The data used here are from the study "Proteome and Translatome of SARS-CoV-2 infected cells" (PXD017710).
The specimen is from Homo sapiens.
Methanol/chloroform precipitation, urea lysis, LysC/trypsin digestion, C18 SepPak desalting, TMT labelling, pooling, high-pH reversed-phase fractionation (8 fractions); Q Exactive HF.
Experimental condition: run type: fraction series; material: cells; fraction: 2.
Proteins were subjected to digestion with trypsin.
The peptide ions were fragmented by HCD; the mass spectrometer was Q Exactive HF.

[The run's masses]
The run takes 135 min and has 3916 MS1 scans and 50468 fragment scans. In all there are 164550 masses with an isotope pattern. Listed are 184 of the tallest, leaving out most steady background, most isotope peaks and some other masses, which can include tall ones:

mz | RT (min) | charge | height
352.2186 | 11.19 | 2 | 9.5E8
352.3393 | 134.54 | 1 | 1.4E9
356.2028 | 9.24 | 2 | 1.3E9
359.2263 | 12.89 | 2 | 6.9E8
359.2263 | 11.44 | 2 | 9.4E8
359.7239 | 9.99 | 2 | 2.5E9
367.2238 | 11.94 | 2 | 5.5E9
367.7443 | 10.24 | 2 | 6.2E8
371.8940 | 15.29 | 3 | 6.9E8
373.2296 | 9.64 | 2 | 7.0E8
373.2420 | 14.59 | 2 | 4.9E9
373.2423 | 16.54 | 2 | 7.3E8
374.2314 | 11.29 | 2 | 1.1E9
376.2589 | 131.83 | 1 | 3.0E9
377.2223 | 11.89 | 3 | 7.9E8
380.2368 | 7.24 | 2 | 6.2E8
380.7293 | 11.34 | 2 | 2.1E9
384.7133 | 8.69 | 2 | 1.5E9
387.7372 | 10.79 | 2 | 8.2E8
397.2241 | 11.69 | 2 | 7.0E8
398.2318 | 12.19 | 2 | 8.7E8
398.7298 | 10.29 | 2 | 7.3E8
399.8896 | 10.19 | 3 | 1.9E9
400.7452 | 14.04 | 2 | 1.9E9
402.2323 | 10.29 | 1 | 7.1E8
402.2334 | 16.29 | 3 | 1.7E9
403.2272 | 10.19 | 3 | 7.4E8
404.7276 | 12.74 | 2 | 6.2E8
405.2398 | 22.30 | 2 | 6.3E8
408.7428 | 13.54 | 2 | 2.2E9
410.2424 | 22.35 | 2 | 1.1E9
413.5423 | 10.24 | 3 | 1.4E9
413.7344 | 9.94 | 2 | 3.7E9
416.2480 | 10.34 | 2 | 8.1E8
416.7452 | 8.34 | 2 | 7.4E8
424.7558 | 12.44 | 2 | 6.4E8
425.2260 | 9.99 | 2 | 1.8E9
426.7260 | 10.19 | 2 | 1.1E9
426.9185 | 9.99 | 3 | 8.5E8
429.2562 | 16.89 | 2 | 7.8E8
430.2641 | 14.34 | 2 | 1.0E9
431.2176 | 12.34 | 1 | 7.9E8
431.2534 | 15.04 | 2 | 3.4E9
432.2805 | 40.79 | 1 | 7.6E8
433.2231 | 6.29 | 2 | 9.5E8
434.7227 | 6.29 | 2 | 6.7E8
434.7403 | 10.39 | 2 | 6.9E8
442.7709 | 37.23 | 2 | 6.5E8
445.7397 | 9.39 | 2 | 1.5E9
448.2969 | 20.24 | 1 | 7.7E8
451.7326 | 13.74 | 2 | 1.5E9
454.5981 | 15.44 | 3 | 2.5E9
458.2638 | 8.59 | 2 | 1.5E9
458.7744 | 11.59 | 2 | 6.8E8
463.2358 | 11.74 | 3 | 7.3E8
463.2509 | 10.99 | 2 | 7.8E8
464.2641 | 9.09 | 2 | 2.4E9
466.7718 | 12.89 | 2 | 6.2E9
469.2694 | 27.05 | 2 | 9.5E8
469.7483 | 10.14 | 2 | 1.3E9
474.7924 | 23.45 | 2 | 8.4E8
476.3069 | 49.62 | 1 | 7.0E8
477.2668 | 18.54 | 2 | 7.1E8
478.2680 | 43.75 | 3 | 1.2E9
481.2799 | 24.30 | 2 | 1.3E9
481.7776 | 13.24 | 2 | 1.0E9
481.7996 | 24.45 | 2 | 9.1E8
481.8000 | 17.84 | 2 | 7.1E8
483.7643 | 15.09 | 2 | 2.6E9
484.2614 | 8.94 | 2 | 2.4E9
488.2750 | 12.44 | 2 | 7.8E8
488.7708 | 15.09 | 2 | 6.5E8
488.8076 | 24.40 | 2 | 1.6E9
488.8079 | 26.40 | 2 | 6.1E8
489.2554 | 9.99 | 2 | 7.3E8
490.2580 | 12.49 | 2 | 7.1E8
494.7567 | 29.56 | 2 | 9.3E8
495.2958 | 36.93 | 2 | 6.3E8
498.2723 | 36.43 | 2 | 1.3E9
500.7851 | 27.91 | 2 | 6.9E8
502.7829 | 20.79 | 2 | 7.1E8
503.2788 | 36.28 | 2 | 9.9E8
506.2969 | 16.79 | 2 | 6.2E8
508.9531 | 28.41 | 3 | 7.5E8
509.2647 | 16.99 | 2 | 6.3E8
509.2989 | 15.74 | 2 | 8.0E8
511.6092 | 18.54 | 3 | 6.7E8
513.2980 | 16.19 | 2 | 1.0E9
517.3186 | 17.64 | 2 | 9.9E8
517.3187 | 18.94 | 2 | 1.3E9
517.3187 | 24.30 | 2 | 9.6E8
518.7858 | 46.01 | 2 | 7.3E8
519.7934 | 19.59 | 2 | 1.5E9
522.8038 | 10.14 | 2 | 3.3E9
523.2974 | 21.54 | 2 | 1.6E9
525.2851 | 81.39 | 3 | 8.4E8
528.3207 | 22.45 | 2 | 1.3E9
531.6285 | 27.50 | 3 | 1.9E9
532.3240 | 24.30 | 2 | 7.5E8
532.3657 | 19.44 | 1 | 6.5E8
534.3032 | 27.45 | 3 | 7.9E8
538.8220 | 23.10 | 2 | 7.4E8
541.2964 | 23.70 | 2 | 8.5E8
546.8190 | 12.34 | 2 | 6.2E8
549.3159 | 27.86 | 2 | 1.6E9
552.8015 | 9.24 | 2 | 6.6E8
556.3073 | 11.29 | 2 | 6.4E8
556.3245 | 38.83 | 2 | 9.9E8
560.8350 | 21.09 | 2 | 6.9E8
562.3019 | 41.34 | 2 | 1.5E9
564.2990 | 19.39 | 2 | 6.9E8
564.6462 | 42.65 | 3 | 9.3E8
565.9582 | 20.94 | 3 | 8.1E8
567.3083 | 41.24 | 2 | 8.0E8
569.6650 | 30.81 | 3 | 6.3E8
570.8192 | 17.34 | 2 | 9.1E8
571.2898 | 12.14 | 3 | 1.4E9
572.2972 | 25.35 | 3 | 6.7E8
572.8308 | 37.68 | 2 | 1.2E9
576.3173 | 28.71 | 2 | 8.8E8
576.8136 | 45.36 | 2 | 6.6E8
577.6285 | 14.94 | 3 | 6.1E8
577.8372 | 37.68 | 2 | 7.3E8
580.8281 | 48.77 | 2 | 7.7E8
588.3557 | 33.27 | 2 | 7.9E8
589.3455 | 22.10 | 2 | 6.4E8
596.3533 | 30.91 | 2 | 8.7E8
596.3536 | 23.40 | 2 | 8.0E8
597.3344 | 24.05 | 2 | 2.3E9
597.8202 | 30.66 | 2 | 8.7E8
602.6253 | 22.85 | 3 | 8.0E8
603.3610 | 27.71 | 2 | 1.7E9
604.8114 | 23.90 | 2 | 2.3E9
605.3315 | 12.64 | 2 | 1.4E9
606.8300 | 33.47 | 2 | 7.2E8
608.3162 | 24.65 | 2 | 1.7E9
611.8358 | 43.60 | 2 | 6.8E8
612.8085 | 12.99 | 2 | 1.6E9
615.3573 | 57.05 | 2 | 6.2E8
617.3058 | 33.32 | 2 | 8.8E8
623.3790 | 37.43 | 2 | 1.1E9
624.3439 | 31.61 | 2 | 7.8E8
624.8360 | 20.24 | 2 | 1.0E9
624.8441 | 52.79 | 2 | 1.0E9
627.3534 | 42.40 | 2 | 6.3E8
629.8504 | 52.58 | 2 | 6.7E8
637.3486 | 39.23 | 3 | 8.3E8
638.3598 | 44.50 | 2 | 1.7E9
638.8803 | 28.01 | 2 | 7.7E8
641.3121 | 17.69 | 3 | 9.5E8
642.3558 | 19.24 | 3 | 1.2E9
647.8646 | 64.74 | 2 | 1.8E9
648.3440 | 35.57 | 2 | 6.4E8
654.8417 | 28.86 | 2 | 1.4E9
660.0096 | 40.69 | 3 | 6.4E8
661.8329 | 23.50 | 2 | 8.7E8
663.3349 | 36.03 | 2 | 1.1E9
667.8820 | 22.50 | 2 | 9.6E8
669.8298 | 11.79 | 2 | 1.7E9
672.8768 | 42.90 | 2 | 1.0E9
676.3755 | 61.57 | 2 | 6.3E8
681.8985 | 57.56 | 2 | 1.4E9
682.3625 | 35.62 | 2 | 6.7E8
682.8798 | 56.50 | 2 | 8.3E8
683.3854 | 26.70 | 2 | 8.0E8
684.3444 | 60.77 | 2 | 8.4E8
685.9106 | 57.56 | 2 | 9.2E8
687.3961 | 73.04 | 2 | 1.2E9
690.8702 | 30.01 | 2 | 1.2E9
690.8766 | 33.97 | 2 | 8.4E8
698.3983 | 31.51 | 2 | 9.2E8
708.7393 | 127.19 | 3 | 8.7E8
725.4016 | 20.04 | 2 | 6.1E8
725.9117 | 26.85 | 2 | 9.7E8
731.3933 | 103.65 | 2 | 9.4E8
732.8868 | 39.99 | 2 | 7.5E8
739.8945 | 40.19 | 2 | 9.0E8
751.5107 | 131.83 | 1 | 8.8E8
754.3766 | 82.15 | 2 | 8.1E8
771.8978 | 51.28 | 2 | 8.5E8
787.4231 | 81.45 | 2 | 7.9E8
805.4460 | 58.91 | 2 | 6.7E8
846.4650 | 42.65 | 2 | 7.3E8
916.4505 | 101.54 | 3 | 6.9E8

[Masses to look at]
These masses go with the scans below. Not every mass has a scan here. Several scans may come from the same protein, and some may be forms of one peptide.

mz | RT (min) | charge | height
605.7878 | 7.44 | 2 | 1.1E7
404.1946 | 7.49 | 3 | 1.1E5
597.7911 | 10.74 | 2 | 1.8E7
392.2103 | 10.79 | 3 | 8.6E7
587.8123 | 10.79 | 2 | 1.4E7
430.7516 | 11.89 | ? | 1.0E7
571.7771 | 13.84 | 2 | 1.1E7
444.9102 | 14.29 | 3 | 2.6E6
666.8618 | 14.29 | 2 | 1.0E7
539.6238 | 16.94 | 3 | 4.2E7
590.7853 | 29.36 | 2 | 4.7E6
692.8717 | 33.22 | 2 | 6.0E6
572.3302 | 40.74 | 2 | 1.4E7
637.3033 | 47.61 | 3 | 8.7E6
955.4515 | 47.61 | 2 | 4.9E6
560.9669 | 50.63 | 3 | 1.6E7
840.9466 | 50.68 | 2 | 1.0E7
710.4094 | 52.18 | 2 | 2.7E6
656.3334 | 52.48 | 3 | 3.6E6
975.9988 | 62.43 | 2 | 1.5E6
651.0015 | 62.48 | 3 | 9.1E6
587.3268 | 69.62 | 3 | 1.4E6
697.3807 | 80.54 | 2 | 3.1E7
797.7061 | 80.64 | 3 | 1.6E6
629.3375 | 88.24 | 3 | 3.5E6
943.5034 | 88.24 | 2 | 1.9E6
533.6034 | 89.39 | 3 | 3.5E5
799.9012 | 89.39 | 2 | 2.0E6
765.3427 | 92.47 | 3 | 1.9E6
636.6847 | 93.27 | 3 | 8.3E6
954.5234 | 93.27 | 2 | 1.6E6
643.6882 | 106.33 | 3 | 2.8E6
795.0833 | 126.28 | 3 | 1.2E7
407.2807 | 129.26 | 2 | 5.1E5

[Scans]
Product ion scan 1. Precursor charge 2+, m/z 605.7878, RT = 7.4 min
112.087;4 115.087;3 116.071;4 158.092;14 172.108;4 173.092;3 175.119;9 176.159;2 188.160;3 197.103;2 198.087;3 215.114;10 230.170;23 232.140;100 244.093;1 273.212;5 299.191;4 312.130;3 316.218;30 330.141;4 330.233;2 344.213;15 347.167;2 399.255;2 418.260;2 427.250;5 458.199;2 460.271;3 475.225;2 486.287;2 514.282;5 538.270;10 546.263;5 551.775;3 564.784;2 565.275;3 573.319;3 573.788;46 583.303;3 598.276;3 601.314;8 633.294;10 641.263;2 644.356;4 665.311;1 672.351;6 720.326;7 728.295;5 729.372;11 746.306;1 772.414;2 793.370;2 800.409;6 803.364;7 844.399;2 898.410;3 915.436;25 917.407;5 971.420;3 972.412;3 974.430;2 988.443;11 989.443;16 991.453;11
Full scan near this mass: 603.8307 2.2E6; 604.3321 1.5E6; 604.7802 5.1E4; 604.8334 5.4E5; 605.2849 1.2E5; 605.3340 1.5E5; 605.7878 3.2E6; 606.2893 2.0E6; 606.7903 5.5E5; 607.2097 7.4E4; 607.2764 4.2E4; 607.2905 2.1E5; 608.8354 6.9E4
What each peak is: 175.119 is y1+ | 232.140 is y2+ | 347.167 is y3+ | 475.225 is y5+ | 546.263 is y6+ | 633.294 is y7+ | 720.326 is y8+ | 344.213 is b1+ | 665.311 is b4+ | 793.370 is b6+ | 158.092 is y1-NH3+ | 215.114 is y2-NH3+ | 330.141 is y3-NH3+ | 458.199 is y5-NH3+ | 803.364 is y9-CH4SO+ | 427.250 is b2-CH4SO+ | 514.282 is b3-CH4SO+ | 601.314 is b4-CH4SO+ | 672.351 is b5-CH4SO+ | 729.372 is b6-CH4SO+ | 800.409 is b7-CH4SO+ | 915.436 is b8-CH4SO+ | 316.218 is a1+ | 573.788 is parent-CH4SO++ | 244.093 is int. GAD | 112.087 is immonium R-NH3 | 230.170 is whole tag
Sequence: (+229.16)-NM(+15.99)SSAGADGR
Posterior probability: 99%

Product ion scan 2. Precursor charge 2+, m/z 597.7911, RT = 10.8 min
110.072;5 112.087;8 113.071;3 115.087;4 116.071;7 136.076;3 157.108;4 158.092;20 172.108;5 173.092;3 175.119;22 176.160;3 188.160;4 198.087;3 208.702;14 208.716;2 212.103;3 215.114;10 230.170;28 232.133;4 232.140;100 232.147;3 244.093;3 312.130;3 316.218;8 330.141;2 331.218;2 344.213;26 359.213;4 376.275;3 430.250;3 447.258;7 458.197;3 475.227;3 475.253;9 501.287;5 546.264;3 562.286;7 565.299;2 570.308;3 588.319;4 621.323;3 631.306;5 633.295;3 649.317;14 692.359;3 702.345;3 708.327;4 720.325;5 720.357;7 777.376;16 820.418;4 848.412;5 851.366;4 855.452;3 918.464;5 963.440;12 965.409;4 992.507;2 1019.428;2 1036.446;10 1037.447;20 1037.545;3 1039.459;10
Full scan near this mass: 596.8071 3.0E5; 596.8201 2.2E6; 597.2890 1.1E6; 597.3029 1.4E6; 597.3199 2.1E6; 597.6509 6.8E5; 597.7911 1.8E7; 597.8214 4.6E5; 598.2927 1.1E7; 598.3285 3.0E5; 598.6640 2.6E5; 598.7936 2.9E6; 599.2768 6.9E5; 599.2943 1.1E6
Relative to scan 1, the neutral mass is about 15.99 Da lighter. Shared peaks include that scan's b1+, y1+, y2+, y5+, y6+, y7+ and y8+. Moved by the same mass: that scan's b4+ to 649.317, b6+ to 777.376.
What each peak is: 175.119 is y1+ | 232.140 is y2+ | 475.227 is y5+ | 546.264 is y6+ | 633.295 is y7+ | 720.325 is y8+ | 851.366 is y9+ | 344.213 is b1+ | 475.253 is b2+ | 562.286 is b3+ | 649.317 is b4+ | 720.357 is b5+ | 777.376 is b6+ | 848.412 is b7+ | 963.440 is b8+ | 157.108 is y1-H2O+ | 158.092 is y1-NH3+ | 215.114 is y2-NH3+ | 330.141 is y3-NH3+ | 458.197 is y5-NH3+ | 631.306 is b4-H2O+ | 702.345 is b5-H2O+ | 316.218 is a1+ | 447.258 is a2+ | 621.323 is a4+ | 692.359 is a5+ | 820.418 is a7+ | 244.093 is int. GAD | 112.087 is immonium R-NH3 | 230.170 is whole tag
Sequence: (+229.16)-NMSSAGADGR
Posterior probability: 99%

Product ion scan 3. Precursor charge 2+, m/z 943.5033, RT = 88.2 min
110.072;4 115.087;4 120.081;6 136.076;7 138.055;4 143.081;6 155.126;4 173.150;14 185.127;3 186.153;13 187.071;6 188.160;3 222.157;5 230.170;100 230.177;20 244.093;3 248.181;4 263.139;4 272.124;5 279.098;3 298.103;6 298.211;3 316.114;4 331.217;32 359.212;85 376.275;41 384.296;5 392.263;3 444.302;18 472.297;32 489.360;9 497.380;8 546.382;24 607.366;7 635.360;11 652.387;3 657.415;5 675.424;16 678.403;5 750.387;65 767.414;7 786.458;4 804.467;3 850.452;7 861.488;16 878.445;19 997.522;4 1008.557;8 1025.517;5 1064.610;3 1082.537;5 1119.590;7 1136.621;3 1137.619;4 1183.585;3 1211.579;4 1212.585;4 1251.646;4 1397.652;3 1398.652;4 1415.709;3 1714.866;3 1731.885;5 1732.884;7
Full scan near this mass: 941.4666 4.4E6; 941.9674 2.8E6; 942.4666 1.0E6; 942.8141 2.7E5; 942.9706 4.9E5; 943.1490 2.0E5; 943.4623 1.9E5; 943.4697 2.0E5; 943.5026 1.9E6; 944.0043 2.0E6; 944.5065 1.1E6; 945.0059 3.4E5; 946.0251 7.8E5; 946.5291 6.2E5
What each peak is: 376.275 is y1+ | 489.360 is y2+ | 546.382 is y3+ | 675.424 is y4+ | 804.467 is y5+ | 861.488 is y6+ | 1008.557 is y7+ | 1136.621 is y8+ | 1251.646 is y9+ | 359.212 is b1+ | 472.297 is b2+ | 635.360 is b3+ | 750.387 is b4+ | 878.445 is b5+ | 1025.517 is b6+ | 1082.537 is b7+ | 1211.579 is b8+ | 1397.652 is b10+ | 657.415 is y4-H2O+ | 786.458 is y5-H2O+ | 1119.590 is y8-NH3+ | 331.217 is a1+ | 444.302 is a2+ | 607.366 is a3+ | 850.452 is a5+ | 997.522 is a6+ | 1183.585 is a8+ | 187.071 is int. GE | 244.093 is int. DQ | 279.098 is int. YD | 298.103 is int. GEE-H2O | 316.114 is int. GEE | 120.081 is immonium F | 136.076 is immonium Y | 230.170 is whole tag | 1137.619 is y8+ 13C | 1212.585 is b8+ 13C | 1398.652 is b10+ 13C
Sequence: (+229.16)-EIYDQFGEEGLK(+229.16)
Posterior probability: 99%

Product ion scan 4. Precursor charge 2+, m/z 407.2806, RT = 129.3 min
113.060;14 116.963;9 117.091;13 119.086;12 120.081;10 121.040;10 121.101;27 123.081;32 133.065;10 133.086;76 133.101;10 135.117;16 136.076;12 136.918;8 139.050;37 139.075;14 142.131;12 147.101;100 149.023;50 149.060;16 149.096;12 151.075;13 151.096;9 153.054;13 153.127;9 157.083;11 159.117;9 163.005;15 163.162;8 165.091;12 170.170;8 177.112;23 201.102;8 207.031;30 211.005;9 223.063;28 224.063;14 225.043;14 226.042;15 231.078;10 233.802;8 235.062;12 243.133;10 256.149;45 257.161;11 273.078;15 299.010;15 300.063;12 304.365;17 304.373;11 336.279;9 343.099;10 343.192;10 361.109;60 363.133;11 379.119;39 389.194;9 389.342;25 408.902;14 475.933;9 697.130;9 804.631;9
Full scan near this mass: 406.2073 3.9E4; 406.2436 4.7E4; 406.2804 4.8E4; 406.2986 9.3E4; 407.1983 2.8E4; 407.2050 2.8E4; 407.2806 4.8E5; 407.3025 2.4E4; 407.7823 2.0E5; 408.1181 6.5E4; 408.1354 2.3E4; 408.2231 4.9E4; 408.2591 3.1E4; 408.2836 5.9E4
What each peak is: no assignments
Sequence: unidentified

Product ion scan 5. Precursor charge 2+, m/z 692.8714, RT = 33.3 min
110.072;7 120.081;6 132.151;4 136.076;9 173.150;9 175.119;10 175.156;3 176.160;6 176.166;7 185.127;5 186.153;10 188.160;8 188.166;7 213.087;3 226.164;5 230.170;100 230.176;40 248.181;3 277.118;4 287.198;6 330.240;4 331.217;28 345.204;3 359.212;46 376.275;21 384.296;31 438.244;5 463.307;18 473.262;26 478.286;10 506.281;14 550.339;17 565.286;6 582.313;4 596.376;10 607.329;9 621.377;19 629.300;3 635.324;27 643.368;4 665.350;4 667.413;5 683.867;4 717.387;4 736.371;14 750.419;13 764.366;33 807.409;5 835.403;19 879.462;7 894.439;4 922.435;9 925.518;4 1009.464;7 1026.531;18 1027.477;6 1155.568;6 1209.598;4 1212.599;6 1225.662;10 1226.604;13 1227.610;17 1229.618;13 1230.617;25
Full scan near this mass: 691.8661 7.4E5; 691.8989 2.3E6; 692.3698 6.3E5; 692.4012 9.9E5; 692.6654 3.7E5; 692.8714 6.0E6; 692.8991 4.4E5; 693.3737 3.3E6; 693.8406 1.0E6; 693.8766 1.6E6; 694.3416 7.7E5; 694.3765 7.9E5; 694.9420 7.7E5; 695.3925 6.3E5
What each peak is: 376.275 is y1+ | 463.307 is y2+ | 550.339 is y3+ | 621.377 is y4+ | 750.419 is y5+ | 879.462 is y6+ | 1026.531 is y7+ | 359.212 is b1+ | 506.281 is b2+ | 635.324 is b3+ | 764.366 is b4+ | 835.403 is b5+ | 922.435 is b6+ | 1009.464 is b7+ | 331.217 is a1+ | 478.286 is a2+ | 607.329 is a3+ | 736.371 is a4+ | 807.409 is a5+ | 894.439 is a6+ | 683.867 is parent-H2O++ | 277.118 is int. FE | 120.081 is immonium F | 230.170 is whole tag
Sequence: (+229.16)-EFEEASSK(+229.16)
Posterior probability: 99%

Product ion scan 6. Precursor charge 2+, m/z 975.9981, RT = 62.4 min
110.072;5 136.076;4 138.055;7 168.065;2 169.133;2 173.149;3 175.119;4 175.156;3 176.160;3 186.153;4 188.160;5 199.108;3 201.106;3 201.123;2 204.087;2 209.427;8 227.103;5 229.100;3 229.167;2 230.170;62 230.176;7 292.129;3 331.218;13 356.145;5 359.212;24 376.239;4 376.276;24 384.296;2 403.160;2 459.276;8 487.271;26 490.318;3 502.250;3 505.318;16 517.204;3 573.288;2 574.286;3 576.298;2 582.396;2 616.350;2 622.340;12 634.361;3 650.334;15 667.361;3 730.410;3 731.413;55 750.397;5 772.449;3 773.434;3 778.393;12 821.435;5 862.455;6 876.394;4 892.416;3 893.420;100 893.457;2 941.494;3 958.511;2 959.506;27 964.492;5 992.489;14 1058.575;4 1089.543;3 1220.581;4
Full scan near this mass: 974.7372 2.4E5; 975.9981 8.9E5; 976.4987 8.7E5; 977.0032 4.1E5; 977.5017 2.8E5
What each peak is: 376.276 is y1+ | 505.318 is y2+ | 634.361 is y3+ | 731.413 is y4+ | 862.455 is y5+ | 959.506 is y6+ | 1058.575 is y7+ | 359.212 is b1+ | 487.271 is b2+ | 650.334 is b3+ | 778.393 is b4+ | 893.420 is b5+ | 992.489 is b6+ | 1089.543 is b7+ | 1220.581 is b8+ | 616.350 is y3-H2O+ | 941.494 is y6-H2O+ | 876.394 is b5-NH3+ | 331.218 is a1+ | 459.276 is a2+ | 622.340 is a3+ | 750.397 is a4+ | 964.492 is a6+ | 199.108 is int. PE-CO | 201.106 is int. PM-CO | 227.103 is int. PE | 229.100 is int. PM | 292.129 is int. QY | 356.145 is int. PEE | 136.076 is immonium Y | 230.170 is whole tag
Sequence: (+229.16)-EQYQDVPMPEEK(+229.16)
Posterior probability: 99%

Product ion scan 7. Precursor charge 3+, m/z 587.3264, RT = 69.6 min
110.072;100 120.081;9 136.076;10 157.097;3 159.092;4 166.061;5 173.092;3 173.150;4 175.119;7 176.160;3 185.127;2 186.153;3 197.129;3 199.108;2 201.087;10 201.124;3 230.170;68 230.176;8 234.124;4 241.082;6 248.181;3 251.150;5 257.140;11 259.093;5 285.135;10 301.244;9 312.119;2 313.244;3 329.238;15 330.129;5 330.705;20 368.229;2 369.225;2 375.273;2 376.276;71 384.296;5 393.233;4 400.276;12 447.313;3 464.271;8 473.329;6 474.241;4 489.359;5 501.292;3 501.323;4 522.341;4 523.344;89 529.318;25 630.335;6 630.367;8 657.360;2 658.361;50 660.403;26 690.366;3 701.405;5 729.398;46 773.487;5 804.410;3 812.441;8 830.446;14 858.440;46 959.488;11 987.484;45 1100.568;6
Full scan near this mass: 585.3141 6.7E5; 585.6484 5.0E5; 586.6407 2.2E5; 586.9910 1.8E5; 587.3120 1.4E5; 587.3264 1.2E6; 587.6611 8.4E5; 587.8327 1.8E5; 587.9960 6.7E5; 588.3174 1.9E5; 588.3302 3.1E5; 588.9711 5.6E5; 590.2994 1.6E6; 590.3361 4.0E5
What each peak is: 376.276 is y1+ | 523.344 is y2+ | 660.403 is y3+ | 330.705 is y3++ | 773.487 is y4+ | 329.238 is b1+ | 400.276 is b2+ | 529.318 is b3+ | 658.361 is b4+ | 729.398 is b5+ | 858.440 is b6+ | 987.484 is b7+ | 1100.568 is b8+ | 301.244 is a1+ | 501.323 is a3+ | 630.367 is a4+ | 701.405 is a5+ | 830.446 is a6+ | 959.488 is a7+ | 173.092 is int. AE-CO | 201.087 is int. AE | 241.082 is int. EE-H2O | 251.150 is int. IH | 257.140 is int. HF-CO | 259.093 is int. EE | 285.135 is int. HF | 312.119 is int. AEE-H2O | 330.129 is int. AEE | 110.072 is immonium H | 120.081 is immonium F | 230.170 is whole tag
Sequence: (+229.16)-VAEEAEEIHFK(+229.16)
Posterior probability: 99%

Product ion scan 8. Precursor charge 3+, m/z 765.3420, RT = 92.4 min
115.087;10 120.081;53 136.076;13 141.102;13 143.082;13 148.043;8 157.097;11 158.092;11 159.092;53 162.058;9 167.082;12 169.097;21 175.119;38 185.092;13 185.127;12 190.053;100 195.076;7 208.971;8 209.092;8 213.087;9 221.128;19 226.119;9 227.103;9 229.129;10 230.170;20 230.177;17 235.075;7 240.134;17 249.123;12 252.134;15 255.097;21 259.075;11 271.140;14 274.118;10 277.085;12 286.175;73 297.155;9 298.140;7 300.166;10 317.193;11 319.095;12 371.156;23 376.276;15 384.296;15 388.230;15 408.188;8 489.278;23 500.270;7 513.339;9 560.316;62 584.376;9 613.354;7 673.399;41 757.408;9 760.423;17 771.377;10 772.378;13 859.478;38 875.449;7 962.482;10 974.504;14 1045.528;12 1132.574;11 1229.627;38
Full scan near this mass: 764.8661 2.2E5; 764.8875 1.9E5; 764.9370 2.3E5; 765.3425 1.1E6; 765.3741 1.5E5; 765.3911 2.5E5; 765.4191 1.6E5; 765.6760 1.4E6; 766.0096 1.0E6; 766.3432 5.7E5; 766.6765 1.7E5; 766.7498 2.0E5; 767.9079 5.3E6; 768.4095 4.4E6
What each peak is: 175.119 is y1+ | 317.193 is y3+ | 388.230 is y4+ | 489.278 is y5+ | 560.316 is y6+ | 673.399 is y7+ | 859.478 is y8+ | 974.504 is y9+ | 1132.574 is y11+ | 1229.627 is y12+ | 190.053 is b1+ | 319.095 is b2+ | 158.092 is y1-NH3+ | 229.129 is y2-NH3+ | 300.166 is y3-NH3+ | 255.097 is b2-CH4SO+ | 162.058 is a1+ | 115.087 is int. AA-CO | 141.102 is int. PA-CO | 143.082 is int. AA | 157.097 is int. PS-CO | 167.082 is int. PS-H2O | 169.097 is int. PA | 185.092 is int. PS | 185.127 is int. LA | 209.092 is int. EP-H2O | 227.103 is int. EP | 235.075 is int. SM(+15.99) | 240.134 is int. PAA | 259.075 is int. M(+15.99)E-H2O | 277.085 is int. M(+15.99)E | 286.175 is int. LAT | 297.155 is int. PAAG | 298.140 is int. EPA | 371.156 is int. PSAD | 159.092 is immonium W
Sequence: (+42.01)-M(+15.99)EPAAGSSM(+15.99)EPSADWLATAAAR
Posterior probability: 99%

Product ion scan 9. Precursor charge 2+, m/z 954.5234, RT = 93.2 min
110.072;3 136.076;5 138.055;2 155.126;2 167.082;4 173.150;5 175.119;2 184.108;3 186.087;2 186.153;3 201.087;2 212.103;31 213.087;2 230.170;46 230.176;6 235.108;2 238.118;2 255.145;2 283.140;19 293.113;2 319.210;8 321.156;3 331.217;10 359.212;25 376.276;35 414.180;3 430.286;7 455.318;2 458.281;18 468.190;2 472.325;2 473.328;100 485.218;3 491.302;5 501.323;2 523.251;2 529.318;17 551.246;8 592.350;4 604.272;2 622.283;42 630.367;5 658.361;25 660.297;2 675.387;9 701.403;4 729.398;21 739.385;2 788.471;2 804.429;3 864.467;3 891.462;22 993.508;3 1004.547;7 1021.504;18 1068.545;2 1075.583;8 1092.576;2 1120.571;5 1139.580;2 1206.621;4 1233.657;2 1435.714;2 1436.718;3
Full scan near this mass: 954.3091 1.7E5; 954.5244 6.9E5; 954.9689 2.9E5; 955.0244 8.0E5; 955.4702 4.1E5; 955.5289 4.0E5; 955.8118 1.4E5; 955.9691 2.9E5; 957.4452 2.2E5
What each peak is: 376.276 is y1+ | 473.328 is y2+ | 675.387 is y4+ | 788.471 is y5+ | 359.212 is b1+ | 458.281 is b2+ | 529.318 is b3+ | 658.361 is b4+ | 729.398 is b5+ | 1021.504 is b7+ | 1120.571 is b8+ | 1233.657 is b9+ | 1435.714 is b11+ | 455.318 is y2-H2O+ | 331.217 is a1+ | 430.286 is a2+ | 501.323 is a3+ | 630.367 is a4+ | 701.403 is a5+ | 993.508 is a7+ | 1092.576 is a8+ | 201.087 is int. AE | 213.087 is int. DP | 235.108 is int. AY | 293.113 is int. YE | 136.076 is immonium Y | 230.170 is whole tag | 1436.718 is b11+ 13C
Sequence: (+229.16)-EVAEAYEVLSDPK(+229.16)
Posterior probability: 99%

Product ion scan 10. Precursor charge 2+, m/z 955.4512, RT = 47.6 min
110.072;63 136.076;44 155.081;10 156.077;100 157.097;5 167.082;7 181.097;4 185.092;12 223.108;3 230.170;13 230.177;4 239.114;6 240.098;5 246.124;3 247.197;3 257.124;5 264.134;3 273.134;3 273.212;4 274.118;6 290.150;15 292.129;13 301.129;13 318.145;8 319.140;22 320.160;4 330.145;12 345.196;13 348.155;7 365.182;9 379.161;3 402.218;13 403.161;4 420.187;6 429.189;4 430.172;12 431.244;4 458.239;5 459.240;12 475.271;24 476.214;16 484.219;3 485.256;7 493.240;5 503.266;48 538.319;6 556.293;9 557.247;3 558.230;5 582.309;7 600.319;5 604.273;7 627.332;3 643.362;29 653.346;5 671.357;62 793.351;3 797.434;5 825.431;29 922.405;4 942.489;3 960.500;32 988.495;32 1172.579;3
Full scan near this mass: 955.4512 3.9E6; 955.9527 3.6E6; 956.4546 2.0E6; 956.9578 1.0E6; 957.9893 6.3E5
What each peak is: 156.077 is y1+ | 319.140 is y2+ | 922.405 is y7+ | 345.196 is b1+ | 402.218 is b2+ | 503.266 is b3+ | 600.319 is b4+ | 671.357 is b5+ | 825.431 is b7+ | 988.495 is b8+ | 1172.579 is b10+ | 301.129 is y2-H2O+ | 429.189 is y3-H2O+ | 430.172 is y3-NH3+ | 557.247 is y4-H2O+ | 558.230 is y4-NH3+ | 485.256 is b3-H2O+ | 582.309 is b4-H2O+ | 653.346 is b5-H2O+ | 475.271 is a3+ | 643.362 is a5+ | 797.434 is a7+ | 960.500 is a8+ | 155.081 is int. PG | 157.097 is int. PS-CO | 167.082 is int. PS-H2O | 185.092 is int. PS | 257.124 is int. QQ | 264.134 is int. YQ-CO | 292.129 is int. YQ | 318.145 is int. PGY | 330.145 is int. YPS-H2O | 348.155 is int. YPS | 379.161 is int. SYQ | 420.187 is int. YQQ | 476.214 is int. PSYQ | 604.273 is int. PSYQQ | 110.072 is immonium H | 136.076 is immonium Y | 230.170 is whole tag
Sequence: (+229.16)-DGTPAPGYPSYQQYH
Posterior probability: 99%

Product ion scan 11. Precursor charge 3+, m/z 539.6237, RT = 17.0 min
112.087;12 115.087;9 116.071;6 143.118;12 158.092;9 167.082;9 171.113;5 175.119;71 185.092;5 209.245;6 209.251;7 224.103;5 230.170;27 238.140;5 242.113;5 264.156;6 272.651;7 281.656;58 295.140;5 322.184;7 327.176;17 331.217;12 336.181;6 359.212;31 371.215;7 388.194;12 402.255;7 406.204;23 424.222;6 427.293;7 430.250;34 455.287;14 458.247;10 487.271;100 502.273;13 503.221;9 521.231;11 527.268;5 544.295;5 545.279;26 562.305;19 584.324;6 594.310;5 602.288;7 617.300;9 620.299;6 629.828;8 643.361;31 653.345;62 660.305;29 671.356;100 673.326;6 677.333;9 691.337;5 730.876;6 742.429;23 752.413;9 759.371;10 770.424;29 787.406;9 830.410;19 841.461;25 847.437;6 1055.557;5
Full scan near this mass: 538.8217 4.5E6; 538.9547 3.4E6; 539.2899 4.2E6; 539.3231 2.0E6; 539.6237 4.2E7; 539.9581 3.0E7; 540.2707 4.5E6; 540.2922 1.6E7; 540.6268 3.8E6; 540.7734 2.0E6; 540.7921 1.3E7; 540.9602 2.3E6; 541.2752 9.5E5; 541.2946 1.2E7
What each peak is: 175.119 is y1+ | 331.217 is y2+ | 238.140 is y4++ | 562.305 is y5+ | 281.656 is y5++ | 677.333 is y6+ | 847.437 is y8+ | 424.222 is y8++ | 594.310 is y12++ | 629.828 is y13++ | 359.212 is b1+ | 430.250 is b2+ | 487.271 is b3+ | 584.324 is b4+ | 671.356 is b5+ | 770.424 is b6+ | 841.461 is b7+ | 1055.557 is b9+ | 158.092 is y1-NH3+ | 371.215 is y3-NH3+ | 458.247 is y4-NH3+ | 544.295 is y5-H2O+ | 545.279 is y5-NH3+ | 272.651 is y5-H2O++ | 660.305 is y6-NH3+ | 759.371 is y7-NH3+ | 830.410 is y8-NH3+ | 653.345 is b5-H2O+ | 752.413 is b6-H2O+ | 402.255 is a2+ | 643.361 is a5+ | 742.429 is a6+ | 143.118 is int. VA-CO | 167.082 is int. PS-H2O | 171.113 is int. VA | 185.092 is int. PS | 224.103 is int. GPS-H2O | 242.113 is int. GPS | 388.194 is int. SSGR | 112.087 is immonium R-NH3 | 230.170 is whole tag
Sequence: (+229.16)-EAGPSVAVDSSGRR
Posterior probability: 99%

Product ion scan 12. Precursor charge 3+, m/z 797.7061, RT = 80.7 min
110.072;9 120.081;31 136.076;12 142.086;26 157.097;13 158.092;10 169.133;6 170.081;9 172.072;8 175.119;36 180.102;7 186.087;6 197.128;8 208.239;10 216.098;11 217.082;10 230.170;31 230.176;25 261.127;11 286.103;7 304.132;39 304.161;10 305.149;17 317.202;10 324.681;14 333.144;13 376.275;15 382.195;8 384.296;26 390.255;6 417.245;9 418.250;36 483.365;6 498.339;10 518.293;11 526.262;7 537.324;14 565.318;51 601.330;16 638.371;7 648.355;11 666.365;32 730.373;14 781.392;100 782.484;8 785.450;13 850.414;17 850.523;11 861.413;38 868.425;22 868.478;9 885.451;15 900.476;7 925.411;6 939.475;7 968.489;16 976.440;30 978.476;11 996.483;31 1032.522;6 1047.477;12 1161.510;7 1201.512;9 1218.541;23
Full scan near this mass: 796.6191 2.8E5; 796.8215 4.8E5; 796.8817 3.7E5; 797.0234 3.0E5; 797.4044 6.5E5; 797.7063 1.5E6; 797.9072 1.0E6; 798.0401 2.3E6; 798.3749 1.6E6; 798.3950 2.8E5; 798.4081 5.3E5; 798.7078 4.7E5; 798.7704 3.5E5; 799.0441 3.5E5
What each peak is: 175.119 is y1+ | 304.161 is y2+ | 417.245 is y3+ | 518.293 is y4+ | 925.411 is y7+ | 317.202 is b1+ | 418.250 is b2+ | 565.318 is b3+ | 666.365 is b4+ | 781.392 is b5+ | 868.425 is b6+ | 996.483 is b7+ | 158.092 is y1-NH3+ | 861.413 is y7-CH4SO+ | 976.440 is y8-CH4SO+ | 1047.477 is y9-CH4SO+ | 1218.541 is y11-CH4SO+ | 648.355 is b4-H2O+ | 850.414 is b6-H2O+ | 978.476 is b7-H2O+ | 390.255 is a2+ | 537.324 is a3+ | 638.371 is a4+ | 968.489 is a7+ | 172.072 is int. GN | 186.087 is int. NA | 216.098 is int. SQ | 217.082 is int. TD | 120.081 is immonium F | 230.170 is whole tag
Sequence: (+229.16)-STFTDSQLGNADM(+15.99)EMTLER
Posterior probability: 50%
Also possible: (+229.16)-STFTDSQLGNADMEM(+15.99)TLER - 45%
Too few site-determining ions to place the modification firmly.

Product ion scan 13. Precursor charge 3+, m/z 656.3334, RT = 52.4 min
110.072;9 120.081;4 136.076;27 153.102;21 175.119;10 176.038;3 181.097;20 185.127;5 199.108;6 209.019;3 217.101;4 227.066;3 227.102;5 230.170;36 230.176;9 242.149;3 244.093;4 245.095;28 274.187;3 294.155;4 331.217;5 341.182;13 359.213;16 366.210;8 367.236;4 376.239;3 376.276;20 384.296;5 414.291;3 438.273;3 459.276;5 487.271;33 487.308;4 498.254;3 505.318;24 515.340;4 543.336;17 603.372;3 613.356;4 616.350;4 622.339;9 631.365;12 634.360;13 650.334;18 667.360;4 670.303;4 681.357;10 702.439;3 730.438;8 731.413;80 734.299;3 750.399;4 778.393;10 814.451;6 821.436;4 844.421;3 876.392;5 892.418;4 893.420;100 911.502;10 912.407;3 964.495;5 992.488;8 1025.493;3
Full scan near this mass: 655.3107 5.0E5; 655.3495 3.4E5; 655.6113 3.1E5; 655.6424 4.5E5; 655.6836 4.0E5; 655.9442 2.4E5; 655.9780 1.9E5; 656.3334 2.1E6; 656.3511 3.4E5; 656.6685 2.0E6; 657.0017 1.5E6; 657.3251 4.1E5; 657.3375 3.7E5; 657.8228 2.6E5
Relative to scan 6, the neutral mass is about 16.00 Da heavier. Recurring here: scan 6's b3+, b4+, b5+, b6+, y1+, y2+, y3+ and y4+.
What each peak is: 376.276 is y1+ | 505.318 is y2+ | 634.360 is y3+ | 731.413 is y4+ | 366.210 is y4++ | 359.213 is b1+ | 487.271 is b2+ | 650.334 is b3+ | 778.393 is b4+ | 893.420 is b5+ | 992.488 is b6+ | 487.308 is y2-H2O+ | 616.350 is y3-H2O+ | 814.451 is y5-CH4SO+ | 911.502 is y6-CH4SO+ | 876.392 is b5-NH3+ | 331.217 is a1+ | 459.276 is a2+ | 622.339 is a3+ | 750.399 is a4+ | 964.495 is a6+ | 199.108 is int. PE-CO | 217.101 is int. PM(+15.99)-CO | 227.102 is int. PE | 244.093 is int. QD | 245.095 is int. PM(+15.99) | 136.076 is immonium Y | 230.170 is whole tag
Sequence: (+229.16)-EQYQDVPM(+15.99)PEEK(+229.16)
Posterior probability: 99%

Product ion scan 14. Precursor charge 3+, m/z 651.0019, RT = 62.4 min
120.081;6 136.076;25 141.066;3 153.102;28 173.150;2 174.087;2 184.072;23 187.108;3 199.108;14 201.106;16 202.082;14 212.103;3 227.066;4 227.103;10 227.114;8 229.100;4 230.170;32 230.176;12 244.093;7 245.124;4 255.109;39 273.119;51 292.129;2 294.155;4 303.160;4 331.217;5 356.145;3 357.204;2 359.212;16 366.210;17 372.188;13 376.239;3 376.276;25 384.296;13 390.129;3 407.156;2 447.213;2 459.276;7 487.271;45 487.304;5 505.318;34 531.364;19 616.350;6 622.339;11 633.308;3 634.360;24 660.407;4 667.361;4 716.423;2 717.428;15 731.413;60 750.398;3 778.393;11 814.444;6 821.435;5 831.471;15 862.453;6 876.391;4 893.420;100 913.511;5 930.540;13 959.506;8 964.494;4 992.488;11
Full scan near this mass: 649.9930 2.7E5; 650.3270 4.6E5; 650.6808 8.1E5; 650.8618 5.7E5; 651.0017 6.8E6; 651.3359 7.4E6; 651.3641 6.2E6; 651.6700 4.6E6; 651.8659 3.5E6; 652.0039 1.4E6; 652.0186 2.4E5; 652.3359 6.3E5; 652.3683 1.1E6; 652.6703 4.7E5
Same neutral mass as scan 6, at another charge and at about the same time. The peaks in common include that scan's b5+, b6+, y1+, y2+, y3+, y4+, y5+ and y6+.
What each peak is: 376.276 is y1+ | 505.318 is y2+ | 634.360 is y3+ | 731.413 is y4+ | 366.210 is y4++ | 862.453 is y5+ | 959.506 is y6+ | 359.212 is b1+ | 487.271 is b2+ | 778.393 is b4+ | 893.420 is b5+ | 992.488 is b6+ | 487.304 is y2-H2O+ | 616.350 is y3-H2O+ | 357.204 is y4-H2O++ | 633.308 is b3-NH3+ | 876.391 is b5-NH3+ | 331.217 is a1+ | 459.276 is a2+ | 622.339 is a3+ | 750.398 is a4+ | 964.494 is a6+ | 199.108 is int. PE-CO | 201.106 is int. PM-CO | 227.103 is int. PE | 229.100 is int. PM | 244.093 is int. QD | 292.129 is int. QY | 356.145 is int. PEE | 407.156 is int. YQD | 136.076 is immonium Y | 230.170 is whole tag
Sequence: (+229.16)-EQYQDVPMPEEK(+229.16)
Posterior probability: 99%

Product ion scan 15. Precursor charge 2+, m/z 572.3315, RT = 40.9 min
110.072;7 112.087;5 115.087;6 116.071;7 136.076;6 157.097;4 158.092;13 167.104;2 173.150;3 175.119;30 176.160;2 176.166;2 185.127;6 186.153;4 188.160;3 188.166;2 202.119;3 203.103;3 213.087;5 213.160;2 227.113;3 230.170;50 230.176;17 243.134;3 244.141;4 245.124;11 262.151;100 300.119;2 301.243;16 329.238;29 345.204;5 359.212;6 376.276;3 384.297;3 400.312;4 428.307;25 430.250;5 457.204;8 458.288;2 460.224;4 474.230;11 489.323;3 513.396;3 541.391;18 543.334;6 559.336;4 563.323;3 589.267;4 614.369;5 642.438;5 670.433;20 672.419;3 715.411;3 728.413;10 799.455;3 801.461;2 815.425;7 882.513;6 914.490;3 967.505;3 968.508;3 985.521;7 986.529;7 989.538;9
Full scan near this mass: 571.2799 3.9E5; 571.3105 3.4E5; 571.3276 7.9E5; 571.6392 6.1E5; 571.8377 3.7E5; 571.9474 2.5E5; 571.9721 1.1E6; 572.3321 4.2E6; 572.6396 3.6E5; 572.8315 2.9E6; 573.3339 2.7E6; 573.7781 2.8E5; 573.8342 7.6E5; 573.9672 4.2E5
What each peak is: 175.119 is y1+ | 262.151 is y2+ | 474.230 is y4+ | 815.425 is y7+ | 329.238 is b1+ | 428.307 is b2+ | 541.391 is b3+ | 670.433 is b4+ | 882.513 is b6+ | 158.092 is y1-NH3+ | 244.141 is y2-H2O+ | 245.124 is y2-NH3+ | 457.204 is y4-NH3+ | 301.243 is a1+ | 400.312 is a2+ | 513.396 is a3+ | 642.438 is a4+ | 563.323 is parent-H2O++ | 213.087 is int. PD | 213.160 is int. VL | 243.134 is int. LE | 300.119 is int. PDS | 112.087 is immonium R-NH3 | 230.170 is whole tag
Sequence: (+229.16)-VVLEPDSR
Posterior probability: 99%

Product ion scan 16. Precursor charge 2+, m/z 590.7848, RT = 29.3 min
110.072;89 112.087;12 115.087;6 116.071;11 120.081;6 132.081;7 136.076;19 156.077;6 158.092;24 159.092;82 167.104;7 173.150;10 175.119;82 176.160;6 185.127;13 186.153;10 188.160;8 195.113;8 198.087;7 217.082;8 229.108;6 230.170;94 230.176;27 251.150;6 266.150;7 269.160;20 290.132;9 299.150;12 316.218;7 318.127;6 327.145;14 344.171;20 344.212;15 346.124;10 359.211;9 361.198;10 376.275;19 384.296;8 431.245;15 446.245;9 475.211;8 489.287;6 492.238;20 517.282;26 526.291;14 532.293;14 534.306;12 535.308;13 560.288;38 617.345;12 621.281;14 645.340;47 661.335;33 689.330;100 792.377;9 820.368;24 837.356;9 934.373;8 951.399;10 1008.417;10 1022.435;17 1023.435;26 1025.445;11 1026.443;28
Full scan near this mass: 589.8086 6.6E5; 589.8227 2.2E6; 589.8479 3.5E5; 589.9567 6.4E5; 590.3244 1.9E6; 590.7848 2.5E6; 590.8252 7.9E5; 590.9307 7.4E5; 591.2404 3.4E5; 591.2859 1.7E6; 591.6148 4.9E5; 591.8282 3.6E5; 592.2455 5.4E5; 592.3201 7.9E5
What each peak is: 175.119 is y1+ | 361.198 is y2+ | 492.238 is y3+ | 621.281 is y4+ | 837.356 is y6+ | 344.212 is b1+ | 431.245 is b2+ | 560.288 is b3+ | 689.330 is b4+ | 820.368 is b5+ | 158.092 is y1-NH3+ | 344.171 is y2-NH3+ | 475.211 is y3-NH3+ | 316.218 is a1+ | 532.293 is a3+ | 661.335 is a4+ | 792.377 is a5+ | 346.124 is int. SEE | 112.087 is immonium R-NH3 | 159.092 is immonium W | 230.170 is whole tag
Sequence: (+229.16)-NSEEMWR
Posterior probability: 99%

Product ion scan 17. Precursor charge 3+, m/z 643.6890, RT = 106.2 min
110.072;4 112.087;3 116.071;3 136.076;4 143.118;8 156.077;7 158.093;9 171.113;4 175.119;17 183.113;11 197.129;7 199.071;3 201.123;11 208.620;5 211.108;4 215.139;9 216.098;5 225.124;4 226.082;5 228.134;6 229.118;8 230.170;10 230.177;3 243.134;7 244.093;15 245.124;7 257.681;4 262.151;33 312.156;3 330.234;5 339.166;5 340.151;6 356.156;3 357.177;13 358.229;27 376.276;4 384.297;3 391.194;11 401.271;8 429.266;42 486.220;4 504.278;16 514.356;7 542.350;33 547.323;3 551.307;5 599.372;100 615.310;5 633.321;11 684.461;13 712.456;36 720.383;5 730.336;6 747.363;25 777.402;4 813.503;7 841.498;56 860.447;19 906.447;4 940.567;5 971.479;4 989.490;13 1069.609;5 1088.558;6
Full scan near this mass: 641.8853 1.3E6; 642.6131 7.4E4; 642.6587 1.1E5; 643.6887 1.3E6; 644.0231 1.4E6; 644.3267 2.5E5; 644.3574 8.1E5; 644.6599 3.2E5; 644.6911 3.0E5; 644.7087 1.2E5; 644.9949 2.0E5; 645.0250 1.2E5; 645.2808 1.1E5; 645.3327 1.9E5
What each peak is: 175.119 is y1+ | 262.151 is y2+ | 391.194 is y3+ | 504.278 is y4+ | 633.321 is y5+ | 747.363 is y6+ | 860.447 is y7+ | 989.490 is y8+ | 1088.558 is y9+ | 358.229 is b1+ | 429.266 is b2+ | 542.350 is b3+ | 599.372 is b4+ | 712.456 is b5+ | 841.498 is b6+ | 940.567 is b7+ | 1069.609 is b8+ | 158.093 is y1-NH3+ | 245.124 is y2-NH3+ | 615.310 is y5-H2O+ | 730.336 is y6-NH3+ | 971.479 is y8-H2O+ | 330.234 is a1+ | 401.271 is a2+ | 514.356 is a3+ | 684.461 is a5+ | 813.503 is a6+ | 143.118 is int. IG-CO | 171.113 is int. IG | 201.123 is int. EV-CO | 211.108 is int. EV-H2O | 215.139 is int. IE-CO | 216.098 is int. NE-CO | 225.124 is int. IE-H2O | 226.082 is int. NE-H2O | 228.134 is int. LN | 229.118 is int. EV | 243.134 is int. IE | 244.093 is int. NE | 339.166 is int. ELN-H2O | 357.177 is int. ELN | 486.220 is int. ELNE | 112.087 is immonium R-NH3 | 230.170 is whole tag
Sequence: (+229.16)-QAIGIEVELNEIESR
Posterior probability: 99%

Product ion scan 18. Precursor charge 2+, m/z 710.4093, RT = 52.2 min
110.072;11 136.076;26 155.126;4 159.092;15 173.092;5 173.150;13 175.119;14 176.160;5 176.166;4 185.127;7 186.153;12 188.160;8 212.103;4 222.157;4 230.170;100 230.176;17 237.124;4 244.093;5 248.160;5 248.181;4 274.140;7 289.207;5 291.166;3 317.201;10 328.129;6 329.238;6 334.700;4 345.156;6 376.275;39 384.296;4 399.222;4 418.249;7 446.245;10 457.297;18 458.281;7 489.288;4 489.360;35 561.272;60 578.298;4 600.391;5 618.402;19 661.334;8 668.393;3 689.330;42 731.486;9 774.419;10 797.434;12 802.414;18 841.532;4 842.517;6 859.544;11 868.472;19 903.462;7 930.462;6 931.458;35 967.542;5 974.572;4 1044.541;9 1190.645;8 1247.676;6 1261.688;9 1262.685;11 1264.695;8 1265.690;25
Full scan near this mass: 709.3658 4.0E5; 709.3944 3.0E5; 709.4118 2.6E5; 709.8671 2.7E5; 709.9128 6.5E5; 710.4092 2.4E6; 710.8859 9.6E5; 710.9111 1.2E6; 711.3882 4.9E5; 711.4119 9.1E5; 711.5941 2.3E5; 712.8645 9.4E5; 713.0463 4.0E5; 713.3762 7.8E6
What each peak is: 376.275 is y1+ | 489.360 is y2+ | 618.402 is y3+ | 731.486 is y4+ | 859.544 is y5+ | 974.572 is y6+ | 317.201 is b1+ | 446.245 is b2+ | 561.272 is b3+ | 689.330 is b4+ | 802.414 is b5+ | 931.458 is b6+ | 1044.541 is b7+ | 600.391 is y3-H2O+ | 841.532 is y5-H2O+ | 842.517 is y5-NH3+ | 289.207 is a1+ | 418.249 is a2+ | 661.334 is a4+ | 774.419 is a5+ | 903.462 is a6+ | 244.093 is int. DQ | 230.170 is whole tag
Sequence: (+229.16)-SEDQIELK(+229.16)
Posterior probability: 99%

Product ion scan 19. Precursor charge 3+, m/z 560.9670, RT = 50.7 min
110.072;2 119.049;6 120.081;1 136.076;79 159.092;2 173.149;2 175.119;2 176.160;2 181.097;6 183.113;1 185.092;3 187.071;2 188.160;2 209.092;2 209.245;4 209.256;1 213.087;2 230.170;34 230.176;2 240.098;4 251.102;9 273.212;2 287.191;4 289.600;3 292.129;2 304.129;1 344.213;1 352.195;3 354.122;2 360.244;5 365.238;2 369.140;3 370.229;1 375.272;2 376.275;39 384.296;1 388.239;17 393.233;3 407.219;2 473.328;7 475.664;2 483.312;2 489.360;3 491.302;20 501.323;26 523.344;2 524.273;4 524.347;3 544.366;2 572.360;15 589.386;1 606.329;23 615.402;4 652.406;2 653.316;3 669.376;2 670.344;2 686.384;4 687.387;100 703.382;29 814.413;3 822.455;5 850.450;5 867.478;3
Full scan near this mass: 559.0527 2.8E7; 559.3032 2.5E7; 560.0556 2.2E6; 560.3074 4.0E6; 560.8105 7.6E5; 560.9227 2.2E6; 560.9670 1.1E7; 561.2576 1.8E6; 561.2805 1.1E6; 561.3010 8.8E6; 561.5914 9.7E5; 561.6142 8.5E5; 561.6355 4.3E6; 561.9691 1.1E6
What each peak is: 376.275 is y1+ | 491.302 is y2+ | 606.329 is y3+ | 703.382 is y4+ | 352.195 is y4++ | 287.191 is b1+ | 388.239 is b2+ | 501.323 is b3+ | 572.360 is b4+ | 687.387 is b5+ | 850.450 is b6+ | 814.413 is y5-NH3+ | 407.219 is y5-H2O++ | 370.229 is b2-H2O+ | 483.312 is b3-H2O+ | 669.376 is b5-H2O+ | 360.244 is a2+ | 473.328 is a3+ | 544.366 is a4+ | 822.455 is a6+ | 185.092 is int. PD-CO | 187.071 is int. AD | 213.087 is int. PD | 292.129 is int. YQ | 136.076 is immonium Y | 230.170 is whole tag
Sequence: (+229.16)-GTIADYQPDDK(+229.16)
Posterior probability: 99%

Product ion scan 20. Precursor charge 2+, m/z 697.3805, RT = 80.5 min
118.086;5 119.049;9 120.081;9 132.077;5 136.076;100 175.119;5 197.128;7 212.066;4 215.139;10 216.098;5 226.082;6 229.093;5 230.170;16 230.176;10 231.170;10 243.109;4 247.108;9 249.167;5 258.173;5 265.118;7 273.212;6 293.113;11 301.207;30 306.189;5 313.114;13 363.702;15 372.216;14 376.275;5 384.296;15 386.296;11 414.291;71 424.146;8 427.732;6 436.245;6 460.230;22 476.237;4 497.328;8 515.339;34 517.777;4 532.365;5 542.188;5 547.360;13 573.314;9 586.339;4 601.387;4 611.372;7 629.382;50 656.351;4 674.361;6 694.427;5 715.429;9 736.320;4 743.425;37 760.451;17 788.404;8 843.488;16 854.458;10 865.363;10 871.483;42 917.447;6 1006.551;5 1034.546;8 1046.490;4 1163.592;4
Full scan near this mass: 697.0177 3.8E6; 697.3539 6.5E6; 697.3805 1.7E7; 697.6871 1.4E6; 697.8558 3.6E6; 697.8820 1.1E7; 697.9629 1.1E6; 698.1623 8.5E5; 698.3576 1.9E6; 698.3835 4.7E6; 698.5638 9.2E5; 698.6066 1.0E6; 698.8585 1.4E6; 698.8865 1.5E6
What each peak is: 118.086 is y1+ | 231.170 is y2+ | 301.207 is b1+ | 414.291 is b2+ | 515.339 is b3+ | 629.382 is b4+ | 743.425 is b5+ | 871.483 is b6+ | 1034.546 is b7+ | 1163.592 is b8+ | 497.328 is b3-H2O+ | 611.372 is b4-H2O+ | 854.458 is b6-NH3+ | 273.212 is a1+ | 386.296 is a2+ | 601.387 is a4+ | 715.429 is a5+ | 843.488 is a6+ | 1006.551 is a7+ | 197.128 is int. IT-H2O | 215.139 is int. IT | 216.098 is int. TN | 229.093 is int. NN | 243.109 is int. NQ | 265.118 is int. YE-CO | 293.113 is int. YE | 136.076 is immonium Y | 230.170 is whole tag
Sequence: (+229.16)-AITNNQYEIV
Posterior probability: 99%

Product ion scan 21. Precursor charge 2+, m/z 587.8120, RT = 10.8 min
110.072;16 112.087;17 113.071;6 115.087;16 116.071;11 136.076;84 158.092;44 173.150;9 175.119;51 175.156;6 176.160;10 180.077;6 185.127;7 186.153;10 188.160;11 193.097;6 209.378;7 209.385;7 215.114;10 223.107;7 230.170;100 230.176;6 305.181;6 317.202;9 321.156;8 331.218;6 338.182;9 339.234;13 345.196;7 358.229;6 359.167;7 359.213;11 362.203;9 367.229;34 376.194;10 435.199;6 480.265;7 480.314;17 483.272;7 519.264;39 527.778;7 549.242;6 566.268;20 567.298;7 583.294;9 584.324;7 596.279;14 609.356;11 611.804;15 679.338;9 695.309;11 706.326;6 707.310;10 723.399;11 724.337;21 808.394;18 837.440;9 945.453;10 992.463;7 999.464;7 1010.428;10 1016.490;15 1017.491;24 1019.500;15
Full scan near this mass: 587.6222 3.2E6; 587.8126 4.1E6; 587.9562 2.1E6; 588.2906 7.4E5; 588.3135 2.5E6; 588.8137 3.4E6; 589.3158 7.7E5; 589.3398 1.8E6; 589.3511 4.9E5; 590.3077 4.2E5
What each peak is: 175.119 is y1+ | 338.182 is y2+ | 566.268 is y4+ | 695.309 is y5+ | 808.394 is y6+ | 367.229 is b1+ | 480.314 is b2+ | 609.356 is b3+ | 723.399 is b4+ | 362.203 is b4++ | 837.440 is b5+ | 158.092 is y1-NH3+ | 321.156 is y2-NH3+ | 435.199 is y3-NH3+ | 549.242 is y4-NH3+ | 339.234 is a1+ | 110.072 is immonium H | 112.087 is immonium R-NH3 | 136.076 is immonium Y | 230.170 is whole tag
Sequence: (+229.16)-HLENNYR
Posterior probability: 99%

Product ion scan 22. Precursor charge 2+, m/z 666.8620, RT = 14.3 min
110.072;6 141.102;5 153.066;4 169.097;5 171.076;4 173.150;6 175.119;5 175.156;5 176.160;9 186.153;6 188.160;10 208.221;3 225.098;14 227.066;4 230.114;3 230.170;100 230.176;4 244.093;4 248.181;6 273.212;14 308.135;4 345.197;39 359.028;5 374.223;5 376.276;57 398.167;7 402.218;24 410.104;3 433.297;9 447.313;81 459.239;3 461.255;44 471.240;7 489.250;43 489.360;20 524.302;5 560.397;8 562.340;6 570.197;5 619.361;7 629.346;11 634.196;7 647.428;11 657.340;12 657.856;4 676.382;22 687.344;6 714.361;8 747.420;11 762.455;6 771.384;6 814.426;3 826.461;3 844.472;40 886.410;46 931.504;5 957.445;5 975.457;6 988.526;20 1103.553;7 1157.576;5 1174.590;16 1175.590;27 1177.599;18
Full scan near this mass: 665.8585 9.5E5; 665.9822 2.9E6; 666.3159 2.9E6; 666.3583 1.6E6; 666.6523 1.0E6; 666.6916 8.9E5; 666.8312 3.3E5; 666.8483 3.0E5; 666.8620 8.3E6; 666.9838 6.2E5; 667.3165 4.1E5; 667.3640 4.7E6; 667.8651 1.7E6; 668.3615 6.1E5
What each peak is: 376.276 is y1+ | 447.313 is y2+ | 562.340 is y3+ | 619.361 is y4+ | 676.382 is y5+ | 747.420 is y6+ | 844.472 is y7+ | 931.504 is y8+ | 988.526 is y9+ | 345.197 is b1+ | 402.218 is b2+ | 489.250 is b3+ | 657.340 is b5+ | 714.361 is b6+ | 771.384 is b7+ | 886.410 is b8+ | 957.445 is b9+ | 826.461 is y7-H2O+ | 471.240 is b3-H2O+ | 374.223 is a2+ | 461.255 is a3+ | 629.346 is a5+ | 657.856 is parent-H2O++ | 141.102 is int. PA-CO | 169.097 is int. PA | 244.093 is int. GDA | 398.167 is int. PAGGD | 230.170 is whole tag
Sequence: (+229.16)-N(+0.98)GSPAGGDAK(+229.16)
Posterior probability: 99%

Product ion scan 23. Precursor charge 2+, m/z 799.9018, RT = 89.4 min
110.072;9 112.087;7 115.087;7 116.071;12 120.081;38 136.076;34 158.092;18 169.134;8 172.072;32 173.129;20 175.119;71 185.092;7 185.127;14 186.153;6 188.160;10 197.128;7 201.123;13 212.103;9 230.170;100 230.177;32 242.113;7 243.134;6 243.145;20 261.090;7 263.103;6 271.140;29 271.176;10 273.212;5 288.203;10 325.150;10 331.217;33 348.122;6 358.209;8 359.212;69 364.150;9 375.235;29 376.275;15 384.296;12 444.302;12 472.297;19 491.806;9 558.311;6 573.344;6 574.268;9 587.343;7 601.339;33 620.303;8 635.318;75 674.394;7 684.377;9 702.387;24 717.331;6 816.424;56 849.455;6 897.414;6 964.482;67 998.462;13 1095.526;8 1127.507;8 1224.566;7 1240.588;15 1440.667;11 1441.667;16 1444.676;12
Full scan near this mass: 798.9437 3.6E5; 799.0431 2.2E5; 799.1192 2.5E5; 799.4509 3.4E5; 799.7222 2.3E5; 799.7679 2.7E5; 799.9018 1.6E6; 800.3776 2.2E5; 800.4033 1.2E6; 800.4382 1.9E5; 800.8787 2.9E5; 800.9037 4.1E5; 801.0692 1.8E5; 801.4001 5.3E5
What each peak is: 175.119 is y1+ | 288.203 is y2+ | 375.235 is y3+ | 635.318 is y5+ | 897.414 is y7+ | 998.462 is y8+ | 1127.507 is y9+ | 1240.588 is y10+ | 359.212 is b1+ | 472.297 is b2+ | 601.339 is b3+ | 702.387 is b4+ | 849.455 is b5+ | 964.482 is b6+ | 1095.526 is b7+ | 1224.566 is b8+ | 158.092 is y1-NH3+ | 271.176 is y2-NH3+ | 358.209 is y3-NH3+ | 684.377 is b4-H2O+ | 331.217 is a1+ | 444.302 is a2+ | 573.344 is a3+ | 674.394 is a4+ | 173.129 is int. SL-CO | 201.123 is int. SL | 243.134 is int. IE | 261.090 is int. ME | 263.103 is int. FD | 348.122 is int. MES | 364.150 is int. TFD | 112.087 is immonium R-NH3 | 120.081 is immonium F | 230.170 is whole tag
Sequence: (+229.16)-EIETFDMESLR
Posterior probability: 99%

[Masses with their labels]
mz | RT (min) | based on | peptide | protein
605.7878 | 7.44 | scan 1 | (+229.16)-NM(+15.99)SSAGADGR | PKP2
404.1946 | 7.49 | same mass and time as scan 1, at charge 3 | (+229.16)-NM(+15.99)SSAGADGR | PKP2
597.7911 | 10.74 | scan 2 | (+229.16)-NMSSAGADGR | PKP2
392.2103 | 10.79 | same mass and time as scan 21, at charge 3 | (+229.16)-HLENNYR | LPGAT1
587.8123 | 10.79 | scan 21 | (+229.16)-HLENNYR | LPGAT1
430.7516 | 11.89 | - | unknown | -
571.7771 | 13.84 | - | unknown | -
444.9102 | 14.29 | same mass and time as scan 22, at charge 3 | (+229.16)-N(+0.98)GSPAGGDAK(+229.16) | LPGAT1
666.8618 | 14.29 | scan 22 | (+229.16)-N(+0.98)GSPAGGDAK(+229.16) | LPGAT1
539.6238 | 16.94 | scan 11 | (+229.16)-EAGPSVAVDSSGRR | PKP2
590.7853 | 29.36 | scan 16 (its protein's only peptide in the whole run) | (+229.16)-NSEEMWR | EXOC8 (rests on one peptide)
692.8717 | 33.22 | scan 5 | (+229.16)-EFEEASSK(+229.16) | RPRD2
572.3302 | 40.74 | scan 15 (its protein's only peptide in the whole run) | (+229.16)-VVLEPDSR | RBM27 (rests on one peptide)
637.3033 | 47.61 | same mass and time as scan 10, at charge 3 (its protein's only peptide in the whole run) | (+229.16)-DGTPAPGYPSYQQYH | TIMM17B (rests on one peptide)
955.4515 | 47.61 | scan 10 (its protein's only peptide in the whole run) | (+229.16)-DGTPAPGYPSYQQYH | TIMM17B (rests on one peptide)
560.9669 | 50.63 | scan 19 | (+229.16)-GTIADYQPDDK(+229.16) | PKP2
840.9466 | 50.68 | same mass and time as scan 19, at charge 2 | (+229.16)-GTIADYQPDDK(+229.16) | PKP2
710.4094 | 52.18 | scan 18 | (+229.16)-SEDQIELK(+229.16) | RPRD2
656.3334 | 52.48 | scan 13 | (+229.16)-EQYQDVPM(+15.99)PEEK(+229.16) | PKP2
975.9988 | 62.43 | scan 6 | (+229.16)-EQYQDVPMPEEK(+229.16) | PKP2
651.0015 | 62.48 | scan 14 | (+229.16)-EQYQDVPMPEEK(+229.16) | PKP2
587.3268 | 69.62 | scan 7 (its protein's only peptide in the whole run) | (+229.16)-VAEEAEEIHFK(+229.16) | NEK4 (rests on one peptide)
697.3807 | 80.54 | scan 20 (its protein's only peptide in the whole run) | (+229.16)-AITNNQYEIV | TSPAN6 (rests on one peptide)
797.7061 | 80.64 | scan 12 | (+229.16)-STFTDSQLGNADM(+15.99)EMTLER (site uncertain) | PKP2
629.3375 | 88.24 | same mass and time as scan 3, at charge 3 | (+229.16)-EIYDQFGEEGLK(+229.16) | DNAJB4
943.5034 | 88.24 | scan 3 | (+229.16)-EIYDQFGEEGLK(+229.16) | DNAJB4
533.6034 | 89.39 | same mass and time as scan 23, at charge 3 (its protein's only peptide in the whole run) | (+229.16)-EIETFDMESLR | TAOK3 (rests on one peptide)
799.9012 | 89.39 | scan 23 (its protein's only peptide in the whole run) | (+229.16)-EIETFDMESLR | TAOK3 (rests on one peptide)
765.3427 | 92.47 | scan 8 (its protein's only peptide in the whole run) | (+42.01)-M(+15.99)EPAAGSSM(+15.99)EPSADWLATAAAR | CDKN2A (rests on one peptide)
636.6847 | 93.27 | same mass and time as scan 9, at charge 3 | (+229.16)-EVAEAYEVLSDPK(+229.16) | DNAJB4
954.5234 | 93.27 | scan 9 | (+229.16)-EVAEAYEVLSDPK(+229.16) | DNAJB4
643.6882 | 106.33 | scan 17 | (+229.16)-QAIGIEVELNEIESR | NUP205
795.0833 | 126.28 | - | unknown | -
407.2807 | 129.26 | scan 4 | unknown | -

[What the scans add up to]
- Scans 1, 2, 6, 11, 12, 13, 14 and 19: 5 peptides of Plakophilin-2 (PKP2, Q99959). These scans cover residues 303-316, 337-355, 564-573, 592-602 and 657-668 of its 881 residues.
- Scans 3 and 9: 2 peptides of DnaJ homolog subfamily B member 4 (DNAJB4, Q9UDY4). These scans cover residues 47-59 and 62-73 of its 337 residues.
- Scans 5 and 18: 2 peptides of Regulation of nuclear pre-mRNA domain-containing protein 2 (RPRD2, Q5VT52). These scans cover residues 203-210 and 242-249 of its 1461 residues.
- Scans 21 and 22: 2 peptides of Acyl-CoA:lysophosphatidylglycerol acyltransferase 1 (LPGAT1, Q92604). These scans cover residues 166-172 and 231-240 of its 370 residues.